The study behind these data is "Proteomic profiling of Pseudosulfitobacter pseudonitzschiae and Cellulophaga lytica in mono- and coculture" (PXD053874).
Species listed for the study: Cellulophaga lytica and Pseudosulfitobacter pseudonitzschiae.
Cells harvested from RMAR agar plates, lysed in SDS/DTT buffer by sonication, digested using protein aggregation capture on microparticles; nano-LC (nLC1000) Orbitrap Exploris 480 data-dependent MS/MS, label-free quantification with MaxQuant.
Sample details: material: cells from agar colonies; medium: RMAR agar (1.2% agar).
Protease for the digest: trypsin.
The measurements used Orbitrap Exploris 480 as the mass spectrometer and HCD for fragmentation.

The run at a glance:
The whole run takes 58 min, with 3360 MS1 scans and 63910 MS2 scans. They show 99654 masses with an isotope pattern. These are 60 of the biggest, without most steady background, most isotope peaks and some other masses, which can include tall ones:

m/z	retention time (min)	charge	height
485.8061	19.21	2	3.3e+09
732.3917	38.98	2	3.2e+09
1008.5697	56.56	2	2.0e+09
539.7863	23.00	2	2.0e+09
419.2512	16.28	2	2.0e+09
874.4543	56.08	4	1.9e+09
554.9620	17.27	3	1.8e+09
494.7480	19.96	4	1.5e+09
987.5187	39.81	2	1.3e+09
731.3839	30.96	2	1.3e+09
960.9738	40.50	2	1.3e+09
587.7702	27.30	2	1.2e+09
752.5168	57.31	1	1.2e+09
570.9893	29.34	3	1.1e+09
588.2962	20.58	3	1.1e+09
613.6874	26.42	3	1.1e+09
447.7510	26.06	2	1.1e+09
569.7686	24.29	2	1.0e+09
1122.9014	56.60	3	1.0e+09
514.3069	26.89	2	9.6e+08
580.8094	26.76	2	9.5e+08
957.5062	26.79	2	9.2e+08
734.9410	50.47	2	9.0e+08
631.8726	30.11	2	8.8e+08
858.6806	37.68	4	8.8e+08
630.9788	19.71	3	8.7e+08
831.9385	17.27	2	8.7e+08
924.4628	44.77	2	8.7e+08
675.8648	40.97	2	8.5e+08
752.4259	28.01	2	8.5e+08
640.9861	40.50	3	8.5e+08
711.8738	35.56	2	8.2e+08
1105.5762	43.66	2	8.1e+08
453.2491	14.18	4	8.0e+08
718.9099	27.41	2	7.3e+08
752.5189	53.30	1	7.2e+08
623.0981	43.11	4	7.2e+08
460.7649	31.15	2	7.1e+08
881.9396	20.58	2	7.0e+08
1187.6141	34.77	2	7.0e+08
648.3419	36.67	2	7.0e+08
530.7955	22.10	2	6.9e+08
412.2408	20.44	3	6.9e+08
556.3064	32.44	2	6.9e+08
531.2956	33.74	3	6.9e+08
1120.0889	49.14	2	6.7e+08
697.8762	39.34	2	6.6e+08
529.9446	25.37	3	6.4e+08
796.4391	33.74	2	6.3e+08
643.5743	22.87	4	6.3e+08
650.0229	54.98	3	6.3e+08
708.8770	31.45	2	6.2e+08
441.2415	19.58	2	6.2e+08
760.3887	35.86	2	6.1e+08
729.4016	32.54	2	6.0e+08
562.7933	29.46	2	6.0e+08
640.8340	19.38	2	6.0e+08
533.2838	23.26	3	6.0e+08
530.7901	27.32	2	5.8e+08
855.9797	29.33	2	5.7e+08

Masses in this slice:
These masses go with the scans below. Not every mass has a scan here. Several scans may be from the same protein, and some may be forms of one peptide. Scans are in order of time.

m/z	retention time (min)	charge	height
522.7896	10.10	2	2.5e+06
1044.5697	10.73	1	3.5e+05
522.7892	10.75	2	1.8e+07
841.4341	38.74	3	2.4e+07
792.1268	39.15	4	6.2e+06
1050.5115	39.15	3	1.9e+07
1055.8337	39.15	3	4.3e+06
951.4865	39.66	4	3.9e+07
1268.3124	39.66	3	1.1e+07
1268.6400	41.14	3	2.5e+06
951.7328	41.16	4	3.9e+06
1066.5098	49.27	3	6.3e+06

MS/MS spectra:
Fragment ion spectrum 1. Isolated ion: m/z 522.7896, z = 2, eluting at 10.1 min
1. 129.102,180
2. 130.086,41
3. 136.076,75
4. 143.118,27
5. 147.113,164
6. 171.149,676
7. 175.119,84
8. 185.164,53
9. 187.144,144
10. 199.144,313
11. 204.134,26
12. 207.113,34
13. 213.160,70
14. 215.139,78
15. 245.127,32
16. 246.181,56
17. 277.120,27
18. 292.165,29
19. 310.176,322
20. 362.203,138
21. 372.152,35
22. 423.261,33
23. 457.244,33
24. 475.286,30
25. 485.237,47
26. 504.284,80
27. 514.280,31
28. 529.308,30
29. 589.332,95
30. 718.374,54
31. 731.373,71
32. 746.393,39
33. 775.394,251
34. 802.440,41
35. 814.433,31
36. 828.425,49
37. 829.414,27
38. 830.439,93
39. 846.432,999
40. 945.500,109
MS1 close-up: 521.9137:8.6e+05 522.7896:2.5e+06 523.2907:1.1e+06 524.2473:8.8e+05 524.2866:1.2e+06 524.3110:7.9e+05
Interpreted peaks:
m/z 846.432: y8
m/z 171.149: a2
m/z 199.144: b2
m/z 775.394: y7
m/z 129.102: y1-H2O
m/z 147.113: y1
m/z 362.203: y3
m/z 945.500: y9
m/z 589.332: y5
m/z 718.374: y6
m/z 828.425: y8-H2O
m/z 130.086: y1-NH3
m/z 372.152: internal AGEN
m/z 514.280: prec-NH3^2+
m/z 475.286: y4
Likeliest peptide: VVAGENISQK - 0.99
Protein: TonB-dependent receptor plug (Celly_0667, F0RBA0)

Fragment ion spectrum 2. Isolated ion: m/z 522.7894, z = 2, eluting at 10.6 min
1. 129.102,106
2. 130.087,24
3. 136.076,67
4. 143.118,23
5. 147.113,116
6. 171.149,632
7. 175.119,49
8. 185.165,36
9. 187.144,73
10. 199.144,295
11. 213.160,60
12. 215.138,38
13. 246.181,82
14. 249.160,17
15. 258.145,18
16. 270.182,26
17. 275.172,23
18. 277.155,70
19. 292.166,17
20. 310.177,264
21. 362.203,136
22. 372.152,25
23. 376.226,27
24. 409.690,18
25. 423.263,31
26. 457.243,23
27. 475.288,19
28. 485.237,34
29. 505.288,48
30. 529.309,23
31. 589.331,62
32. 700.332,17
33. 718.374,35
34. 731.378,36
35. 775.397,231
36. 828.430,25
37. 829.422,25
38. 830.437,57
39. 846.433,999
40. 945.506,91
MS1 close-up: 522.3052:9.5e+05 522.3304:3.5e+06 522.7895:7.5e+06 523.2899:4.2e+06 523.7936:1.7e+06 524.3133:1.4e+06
The same precursor as scan 1. Recurring here: that scan's y1, y3, y4, y5, y6, y7, y8 and y9.
Interpreted peaks:
m/z 846.433: y8
m/z 171.149: a2
m/z 199.144: b2
m/z 775.397: y7
m/z 362.203: y3
m/z 147.113: y1
m/z 129.102: y1-H2O
m/z 945.506: y9
m/z 589.331: y5
m/z 718.374: y6
m/z 270.182: b3
m/z 372.152: internal AGEN
m/z 130.087: y1-NH3
m/z 275.172: y2
m/z 475.288: y4
m/z 258.145: y2-NH3
Likeliest peptide: VVAGENISQK - 0.99
Protein: TonB-dependent receptor plug (Celly_0667, F0RBA0)

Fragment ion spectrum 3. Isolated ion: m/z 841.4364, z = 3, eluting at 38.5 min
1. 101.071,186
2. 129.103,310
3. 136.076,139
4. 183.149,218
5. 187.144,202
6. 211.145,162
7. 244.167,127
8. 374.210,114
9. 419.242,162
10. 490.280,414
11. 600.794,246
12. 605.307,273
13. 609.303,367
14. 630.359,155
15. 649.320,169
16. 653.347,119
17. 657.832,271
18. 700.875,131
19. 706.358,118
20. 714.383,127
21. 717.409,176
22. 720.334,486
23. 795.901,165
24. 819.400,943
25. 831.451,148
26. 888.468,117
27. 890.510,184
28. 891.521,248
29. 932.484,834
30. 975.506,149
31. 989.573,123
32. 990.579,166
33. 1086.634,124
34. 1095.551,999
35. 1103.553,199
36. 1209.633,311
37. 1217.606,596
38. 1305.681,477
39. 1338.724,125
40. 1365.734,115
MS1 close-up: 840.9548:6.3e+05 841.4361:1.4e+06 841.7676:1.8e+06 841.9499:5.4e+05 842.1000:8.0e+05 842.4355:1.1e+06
Interpreted peaks:
m/z 1095.551: y9
m/z 819.400: y7
m/z 932.484: y8
m/z 1217.606: b12
m/z 720.334: y6
m/z 1305.681: y11
m/z 490.280: y4
m/z 609.303: b12^2+
m/z 605.307: y5
m/z 657.832: b13^2+
m/z 600.794: b12-NH3^2+
m/z 183.149: internal PL-CO
m/z 1103.553: b11
m/z 101.071: immonium Q
m/z 717.409: b7
m/z 649.320: b13-NH3^2+
m/z 795.901: b15^2+
m/z 211.145: internal PL
m/z 419.242: y3
m/z 975.506: b10
m/z 831.451: b8
m/z 136.076: immonium Y
m/z 714.383: b14^2+
m/z 653.347: y11^2+
m/z 888.468: b9
m/z 374.210: internal PLY
Likeliest peptide: IRGFGSVNGSQNPLYIVDDAPFR - 0.99
Protein: TonB-dependent receptor plug (Celly_0667, F0RBA0)

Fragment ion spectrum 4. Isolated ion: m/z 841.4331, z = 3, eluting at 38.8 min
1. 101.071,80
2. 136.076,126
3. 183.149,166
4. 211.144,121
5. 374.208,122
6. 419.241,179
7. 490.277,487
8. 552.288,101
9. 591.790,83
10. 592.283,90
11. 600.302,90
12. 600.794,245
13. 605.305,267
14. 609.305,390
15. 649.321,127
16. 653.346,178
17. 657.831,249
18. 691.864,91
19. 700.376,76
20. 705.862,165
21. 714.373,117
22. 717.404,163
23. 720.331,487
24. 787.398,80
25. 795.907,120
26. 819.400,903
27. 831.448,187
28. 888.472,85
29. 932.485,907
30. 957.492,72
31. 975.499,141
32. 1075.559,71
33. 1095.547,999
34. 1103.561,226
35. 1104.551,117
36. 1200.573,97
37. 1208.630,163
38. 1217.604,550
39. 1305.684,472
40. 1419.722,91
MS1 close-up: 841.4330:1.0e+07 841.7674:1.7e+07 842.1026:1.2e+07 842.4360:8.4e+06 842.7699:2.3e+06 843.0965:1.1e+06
The same precursor as scan 3 and at about the same time. Recurring here: scan 3's y4, y5, y6, y7, y8, y9, y11 and y11^2+.
Interpreted peaks:
m/z 1095.547: y9
m/z 932.485: y8
m/z 819.400: y7
m/z 1217.604: b12
m/z 720.331: y6
m/z 490.277: y4
m/z 1305.684: y11
m/z 609.305: b12^2+
m/z 605.305: y5
m/z 657.831: b13^2+
m/z 600.794: b12-NH3^2+
m/z 1103.561: b11
m/z 831.448: b8
m/z 419.241: y3
m/z 653.346: y11^2+
m/z 183.149: internal PL-CO
m/z 705.862: b14-NH3^2+
m/z 717.404: b7
m/z 1208.630: y10
m/z 975.499: b10
m/z 649.321: b13-NH3^2+
m/z 136.076: immonium Y
m/z 374.208: internal PLY
m/z 211.144: internal PL
m/z 795.907: b15^2+
m/z 714.373: b14^2+
m/z 552.288: b11^2+
m/z 1200.573: b12-NH3
m/z 1419.722: y12
m/z 600.302: b12-H2O^2+
m/z 888.472: b9
m/z 101.071: immonium Q
m/z 787.398: b15-NH3^2+
m/z 700.376: b7-NH3
m/z 957.492: b10-H2O
m/z 1075.559: a11
Likeliest peptide: IRGFGSVNGSQNPLYIVDDAPFR - 0.99
Protein: TonB-dependent receptor plug (Celly_0667, F0RBA0)

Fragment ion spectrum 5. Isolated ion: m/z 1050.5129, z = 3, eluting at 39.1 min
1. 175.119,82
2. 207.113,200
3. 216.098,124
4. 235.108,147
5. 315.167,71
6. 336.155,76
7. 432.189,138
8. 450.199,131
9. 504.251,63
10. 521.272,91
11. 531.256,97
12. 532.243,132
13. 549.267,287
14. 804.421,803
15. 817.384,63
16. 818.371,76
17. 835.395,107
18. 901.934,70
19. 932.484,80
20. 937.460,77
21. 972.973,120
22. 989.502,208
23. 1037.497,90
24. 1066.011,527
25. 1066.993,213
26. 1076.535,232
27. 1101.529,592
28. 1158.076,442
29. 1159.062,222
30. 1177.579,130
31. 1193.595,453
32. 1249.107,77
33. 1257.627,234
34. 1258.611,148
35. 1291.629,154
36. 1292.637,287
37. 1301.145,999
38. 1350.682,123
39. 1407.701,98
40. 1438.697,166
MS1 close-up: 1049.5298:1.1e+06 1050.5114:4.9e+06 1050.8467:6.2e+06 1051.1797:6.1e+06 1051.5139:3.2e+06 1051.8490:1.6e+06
Interpreted peaks: no ion series assigned
Likeliest peptide: unknown

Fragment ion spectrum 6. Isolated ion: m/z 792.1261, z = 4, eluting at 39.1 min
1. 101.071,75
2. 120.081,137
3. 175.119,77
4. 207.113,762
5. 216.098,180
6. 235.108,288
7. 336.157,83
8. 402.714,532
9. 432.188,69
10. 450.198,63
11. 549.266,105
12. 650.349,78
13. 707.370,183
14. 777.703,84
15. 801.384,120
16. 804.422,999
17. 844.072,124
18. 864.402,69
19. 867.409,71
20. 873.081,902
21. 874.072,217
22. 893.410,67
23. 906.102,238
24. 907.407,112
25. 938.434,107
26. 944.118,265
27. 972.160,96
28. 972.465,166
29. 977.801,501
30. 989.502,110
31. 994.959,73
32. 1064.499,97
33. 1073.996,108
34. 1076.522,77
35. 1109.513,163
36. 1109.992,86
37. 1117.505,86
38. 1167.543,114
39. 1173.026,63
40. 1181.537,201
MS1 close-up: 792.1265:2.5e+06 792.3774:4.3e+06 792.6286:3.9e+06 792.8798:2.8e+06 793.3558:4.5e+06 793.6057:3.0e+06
Interpreted peaks:
m/z 804.422: y8
m/z 207.113: a2
m/z 402.714: y8^2+
m/z 235.108: b2
m/z 707.370: y7
m/z 216.098: internal TN
m/z 972.465: y10-NH3
m/z 1109.513: y23^2+
m/z 120.081: immonium F
m/z 989.502: y10
m/z 1073.996: y22^2+
m/z 549.266: b5
m/z 336.157: b3
m/z 650.349: y6
m/z 175.119: y1
m/z 101.071: immonium Q
m/z 432.188: b4-H2O
m/z 450.198: b4
Likeliest peptide: SFTNVSQALAGEAAGVSVFNTSGQPGSTSTVR + a calcium ion in place of two protons (+37.947 Da) (site open) - 0.40; else none of these - 0.60
Protein: TonB-dependent receptor plug (Celly_0667, F0RBA0), if the peptide is right

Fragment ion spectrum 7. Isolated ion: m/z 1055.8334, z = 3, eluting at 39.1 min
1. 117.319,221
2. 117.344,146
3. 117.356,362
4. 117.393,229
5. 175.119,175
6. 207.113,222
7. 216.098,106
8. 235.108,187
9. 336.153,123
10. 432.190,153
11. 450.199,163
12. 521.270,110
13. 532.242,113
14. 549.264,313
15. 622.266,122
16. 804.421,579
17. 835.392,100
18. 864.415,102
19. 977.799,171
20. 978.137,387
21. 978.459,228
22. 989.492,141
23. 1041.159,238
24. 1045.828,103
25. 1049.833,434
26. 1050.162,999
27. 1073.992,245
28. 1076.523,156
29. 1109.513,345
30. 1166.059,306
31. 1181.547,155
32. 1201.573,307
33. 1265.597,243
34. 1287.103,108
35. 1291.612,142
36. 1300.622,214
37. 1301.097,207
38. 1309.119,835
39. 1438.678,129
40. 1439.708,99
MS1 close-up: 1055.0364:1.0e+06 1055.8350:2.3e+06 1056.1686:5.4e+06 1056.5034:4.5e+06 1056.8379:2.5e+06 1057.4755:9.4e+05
Interpreted peaks:
m/z 1050.162: prec-NH3^3+
m/z 1309.119: y27^2+
m/z 804.421: y8
m/z 1049.833: prec-H2O^3+
m/z 978.137: y30^3+ M+1
m/z 1109.513: y23^2+
m/z 549.264: b5
m/z 1201.573: y25^2+
m/z 1166.059: y24^2+
m/z 1073.992: y22^2+
m/z 1265.597: y26^2+
m/z 207.113: a2
m/z 1300.622: y27-NH3^2+
m/z 235.108: b2
m/z 175.119: y1
m/z 977.799: y30^3+
m/z 450.199: b4
m/z 1076.523: b11
m/z 432.190: b4-H2O
m/z 1291.612: y13
m/z 989.492: y10
m/z 1438.678: y14
m/z 336.153: b3
m/z 532.242: b5-NH3
m/z 521.270: a5
m/z 216.098: internal TN
m/z 835.392: b8
Likeliest peptide: SFTNVSQALAGEAAGVSVFNTSGQPGSTSTVR, carrying a calcium ion in place of two protons (+37.947 Da) at an undetermined site - 0.40; else none of these - 0.60
Protein: TonB-dependent receptor plug (Celly_0667, F0RBA0), if the peptide is right

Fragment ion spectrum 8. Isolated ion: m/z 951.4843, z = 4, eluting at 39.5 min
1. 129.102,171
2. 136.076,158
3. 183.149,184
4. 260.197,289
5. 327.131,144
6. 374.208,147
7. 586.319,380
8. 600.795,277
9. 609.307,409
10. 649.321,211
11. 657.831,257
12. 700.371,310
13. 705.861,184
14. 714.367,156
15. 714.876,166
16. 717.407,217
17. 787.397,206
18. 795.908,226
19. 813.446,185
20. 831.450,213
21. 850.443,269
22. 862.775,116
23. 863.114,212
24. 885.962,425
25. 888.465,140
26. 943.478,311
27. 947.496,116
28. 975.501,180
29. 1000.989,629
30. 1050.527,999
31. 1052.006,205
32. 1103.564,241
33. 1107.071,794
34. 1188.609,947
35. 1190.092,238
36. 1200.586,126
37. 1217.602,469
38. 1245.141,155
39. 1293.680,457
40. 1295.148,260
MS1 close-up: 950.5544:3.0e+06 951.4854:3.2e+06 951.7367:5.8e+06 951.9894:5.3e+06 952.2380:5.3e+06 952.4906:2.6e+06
Relative to scan 3, the neutral mass is about 1280.62 Da heavier. Recurring here: that scan's b9, b10, b11, b12, b12^2+, b13^2+, b14^2+ and b15^2+. Shifted by that mass, divided by the ion's charge: that scan's y11^2+ to 1293.680 (y23^2+ here).
Interpreted peaks:
m/z 1050.527: y19^2+
m/z 1188.609: y21^2+
m/z 1107.071: y20^2+
m/z 1000.989: y18^2+
m/z 1217.602: b12
m/z 1293.680: y23^2+
m/z 885.962: y16^2+
m/z 609.307: b12^2+
m/z 586.319: y5
m/z 943.478: y17^2+
m/z 700.371: y6
m/z 260.197: y2
m/z 600.795: b12-NH3^2+
m/z 850.443: y15^2+
m/z 657.831: b13^2+
m/z 1103.564: b11
m/z 795.908: b15^2+
m/z 717.407: b7
m/z 831.450: b8
m/z 863.114: y23^3+ M+1
m/z 649.321: b13-NH3^2+
m/z 787.397: b15-NH3^2+
m/z 813.446: y7
m/z 705.861: b14-NH3^2+
m/z 975.501: b10
m/z 129.102: y1-H2O
m/z 136.076: immonium Y
m/z 714.367: b14^2+
m/z 1245.141: y22^2+
m/z 374.208: internal PLY
m/z 327.131: internal PND
m/z 888.465: b9
m/z 1200.586: b12-NH3
m/z 862.775: y23^3+
Likeliest peptide: IRGFGSVNGSQNPLYIVDDAPFRGSLNDINPNDIK - 0.99
Protein: TonB-dependent receptor plug (Celly_0667, F0RBA0)

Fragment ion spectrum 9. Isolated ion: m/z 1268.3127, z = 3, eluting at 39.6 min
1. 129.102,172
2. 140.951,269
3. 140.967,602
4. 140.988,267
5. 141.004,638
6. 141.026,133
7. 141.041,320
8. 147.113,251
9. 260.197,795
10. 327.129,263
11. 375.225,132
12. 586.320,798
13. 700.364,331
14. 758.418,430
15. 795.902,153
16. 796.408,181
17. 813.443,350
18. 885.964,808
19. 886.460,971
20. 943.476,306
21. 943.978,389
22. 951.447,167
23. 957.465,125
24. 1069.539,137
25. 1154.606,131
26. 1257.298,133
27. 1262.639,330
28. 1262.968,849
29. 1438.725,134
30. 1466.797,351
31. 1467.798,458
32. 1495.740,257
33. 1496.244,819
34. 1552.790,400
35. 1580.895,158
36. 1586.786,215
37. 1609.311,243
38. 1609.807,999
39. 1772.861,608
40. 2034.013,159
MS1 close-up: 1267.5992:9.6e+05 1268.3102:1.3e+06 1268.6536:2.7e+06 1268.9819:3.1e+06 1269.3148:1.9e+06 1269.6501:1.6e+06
Same neutral mass as scan 8, in a different charge state and at about the same time. The peaks in common include that scan's b15^2+, y2, y5, y6, y7, y16^2+ and y17^2+.
Interpreted peaks:
m/z 886.460: y16^2+ M+1
m/z 1262.968: prec-NH3^3+ M+1
m/z 1496.244: b28^2+ M+1
m/z 885.964: y16^2+
m/z 586.320: y5
m/z 260.197: y2
m/z 943.978: y17^2+ M+1
m/z 813.443: y7
m/z 700.364: y6
m/z 1262.639: prec-NH3^3+
m/z 943.476: y17^2+
m/z 327.129: internal PND
m/z 1495.740: b28^2+
m/z 147.113: y1
m/z 1609.311: b30^2+
m/z 796.408: b15^2+ M+1
m/z 129.102: y1-H2O
m/z 795.902: b15^2+
m/z 1438.725: y13-NH3
m/z 375.225: y3
Likeliest peptide: IRGFGSVNGSQNPLYIVDDAPFRGSLNDINPNDIK - 0.90
Protein: TonB-dependent receptor plug (Celly_0667, F0RBA0)

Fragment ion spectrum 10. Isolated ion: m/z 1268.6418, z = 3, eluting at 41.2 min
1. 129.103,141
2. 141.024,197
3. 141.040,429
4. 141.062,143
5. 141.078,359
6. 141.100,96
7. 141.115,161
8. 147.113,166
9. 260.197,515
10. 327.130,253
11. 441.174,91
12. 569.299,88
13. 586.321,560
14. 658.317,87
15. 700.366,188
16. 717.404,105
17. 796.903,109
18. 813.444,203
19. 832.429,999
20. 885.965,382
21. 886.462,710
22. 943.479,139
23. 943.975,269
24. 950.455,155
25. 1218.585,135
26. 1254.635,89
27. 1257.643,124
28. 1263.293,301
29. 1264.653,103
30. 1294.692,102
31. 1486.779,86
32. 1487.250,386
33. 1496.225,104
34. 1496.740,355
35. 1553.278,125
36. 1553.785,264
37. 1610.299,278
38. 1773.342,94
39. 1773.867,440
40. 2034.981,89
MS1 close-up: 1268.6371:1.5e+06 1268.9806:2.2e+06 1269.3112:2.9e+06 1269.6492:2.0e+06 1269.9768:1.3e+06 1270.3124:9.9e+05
Relative to scan 9, this peptide measures about 0.99 Da heavier. Recurring here: that scan's y1, y2, y5, y6, y7, y16^2+ and y17^2+. Moved by the same mass, divided by the ion's charge: that scan's b28^2+ to 1496.225.
Interpreted peaks:
m/z 832.429: b8
m/z 886.462: y16^2+ M+1
m/z 586.321: y5
m/z 260.197: y2
m/z 1487.250: b28-H2O^2+
m/z 885.965: y16^2+
m/z 1496.740: b28^2+ M+1
m/z 943.975: y17^2+ M+1
m/z 327.130: internal PND
m/z 813.444: y7
m/z 700.366: y6
m/z 147.113: y1
m/z 129.103: y1-H2O
m/z 943.479: y17^2+
m/z 1218.585: b12
m/z 717.404: b7
m/z 1496.225: b28^2+
m/z 441.174: internal NPND
m/z 569.299: y5-NH3
m/z 658.317: b13^2+
Likeliest peptide: IRGFGSVN[Deamidated]GSQNPLYIVDDAPFRGSLNDINPNDIK - 0.90
Protein: TonB-dependent receptor plug (Celly_0667, F0RBA0)

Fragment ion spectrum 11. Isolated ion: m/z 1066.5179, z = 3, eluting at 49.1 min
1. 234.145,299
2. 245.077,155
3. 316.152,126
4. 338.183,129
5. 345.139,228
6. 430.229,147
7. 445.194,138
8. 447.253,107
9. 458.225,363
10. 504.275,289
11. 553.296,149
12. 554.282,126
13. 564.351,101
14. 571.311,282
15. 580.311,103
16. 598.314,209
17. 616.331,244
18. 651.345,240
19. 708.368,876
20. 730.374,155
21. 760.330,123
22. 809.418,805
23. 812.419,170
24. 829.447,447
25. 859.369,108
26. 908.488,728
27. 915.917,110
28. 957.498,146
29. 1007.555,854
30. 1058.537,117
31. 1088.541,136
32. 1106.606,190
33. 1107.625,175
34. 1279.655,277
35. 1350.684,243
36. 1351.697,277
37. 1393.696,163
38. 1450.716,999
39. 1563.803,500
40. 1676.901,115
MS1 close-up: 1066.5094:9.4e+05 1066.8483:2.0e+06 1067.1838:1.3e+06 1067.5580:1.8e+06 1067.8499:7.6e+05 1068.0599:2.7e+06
Interpreted peaks:
m/z 708.368: y7
m/z 1007.555: y10
m/z 809.418: y8
m/z 908.488: y9
m/z 829.447: b9
m/z 234.145: y2
m/z 504.275: y5
m/z 1351.697: y13 M+1
m/z 616.331: b7
m/z 1350.684: y13
m/z 651.345: y6
m/z 598.314: b7-H2O
m/z 1106.606: y11
m/z 812.419: b9-NH3
m/z 730.374: b8
m/z 245.077: internal DE
m/z 430.229: y4-NH3
m/z 957.498: b10
m/z 445.194: internal ESLD
m/z 1088.541: b11
m/z 316.152: internal SLD
m/z 447.253: y4
Likeliest peptide: VGASSTINVQMDEDAESLDEVVVTGFGNVSK - 0.99
Protein: TonB-dependent receptor plug (Celly_0667, F0RBA0)

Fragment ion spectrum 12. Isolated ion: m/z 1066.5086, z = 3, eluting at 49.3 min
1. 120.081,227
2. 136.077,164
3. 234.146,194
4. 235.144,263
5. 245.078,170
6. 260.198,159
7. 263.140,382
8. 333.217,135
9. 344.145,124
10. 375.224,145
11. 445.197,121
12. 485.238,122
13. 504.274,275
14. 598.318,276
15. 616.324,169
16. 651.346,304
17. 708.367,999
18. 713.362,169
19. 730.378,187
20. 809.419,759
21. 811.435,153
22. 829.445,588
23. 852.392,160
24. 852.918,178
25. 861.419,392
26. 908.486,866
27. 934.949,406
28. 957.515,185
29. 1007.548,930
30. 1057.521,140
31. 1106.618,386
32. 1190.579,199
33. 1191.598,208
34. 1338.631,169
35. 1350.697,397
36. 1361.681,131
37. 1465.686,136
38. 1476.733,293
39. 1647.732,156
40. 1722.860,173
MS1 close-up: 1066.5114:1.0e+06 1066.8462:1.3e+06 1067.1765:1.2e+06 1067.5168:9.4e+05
The same precursor as scan 11 and at about the same time. Recurring here: that scan's y5, y6, y7, y8, y9, y10, y11 and y13.
Interpreted peaks:
m/z 708.367: y7
m/z 1007.548: y10
m/z 908.486: y9
m/z 809.419: y8
m/z 829.445: b9
m/z 1350.697: y13
m/z 1106.618: y11
m/z 651.346: y6
m/z 598.318: b7-H2O
m/z 504.274: y5
m/z 120.081: immonium F
m/z 234.146: y2
m/z 730.378: b8
m/z 957.515: b10
m/z 245.078: internal DE
m/z 616.324: b7
m/z 1647.732: b16
m/z 811.435: b9-H2O
m/z 333.217: y3
m/z 344.145: internal DEV
m/z 485.238: b6-H2O
m/z 445.197: internal ESLD
Likeliest peptide: VGASSTINVQMDEDAESLDEVVVTGFGNVSK - 0.99
Protein: TonB-dependent receptor plug (Celly_0667, F0RBA0)

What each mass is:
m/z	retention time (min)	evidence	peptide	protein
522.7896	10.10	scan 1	VVAGENISQK	TonB-dependent receptor plug (F0RBA0)
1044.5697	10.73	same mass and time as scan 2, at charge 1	VVAGENISQK	TonB-dependent receptor plug (F0RBA0)
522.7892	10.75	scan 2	VVAGENISQK	TonB-dependent receptor plug (F0RBA0)
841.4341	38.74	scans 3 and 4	IRGFGSVNGSQNPLYIVDDAPFR	TonB-dependent receptor plug (F0RBA0)
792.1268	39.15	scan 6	SFTNVSQALAGEAAGVSVFNTSGQPGSTSTVR with a calcium ion in place of two protons (+37.947 Da); the site is not settled (only a guess)	TonB-dependent receptor plug (F0RBA0), if the peptide is right
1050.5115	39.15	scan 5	unassigned	-
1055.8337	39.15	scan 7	SFTNVSQALAGEAAGVSVFNTSGQPGSTSTVR with a calcium ion in place of two protons (+37.947 Da) (unlocalised) (only a guess)	TonB-dependent receptor plug (F0RBA0), if the peptide is right
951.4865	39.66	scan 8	IRGFGSVNGSQNPLYIVDDAPFRGSLNDINPNDIK	TonB-dependent receptor plug (F0RBA0)
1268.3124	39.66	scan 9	IRGFGSVNGSQNPLYIVDDAPFRGSLNDINPNDIK	TonB-dependent receptor plug (F0RBA0)
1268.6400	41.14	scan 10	IRGFGSVN[Deamidated]GSQNPLYIVDDAPFRGSLNDINPNDIK	TonB-dependent receptor plug (F0RBA0)
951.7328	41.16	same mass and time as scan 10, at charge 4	IRGFGSVN[Deamidated]GSQNPLYIVDDAPFRGSLNDINPNDIK	TonB-dependent receptor plug (F0RBA0)
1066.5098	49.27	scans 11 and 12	VGASSTINVQMDEDAESLDEVVVTGFGNVSK	TonB-dependent receptor plug (F0RBA0)

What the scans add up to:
- Scans 1, 2, 3, 4, 8, 9, 10, 11 and 12: 4 peptides of TonB-dependent receptor plug (Celly_0667, F0RBA0). These scans cover residues 85-115, 124-133 and 166-200 of its 1087 residues. Scans 6 and 7 may belong here too.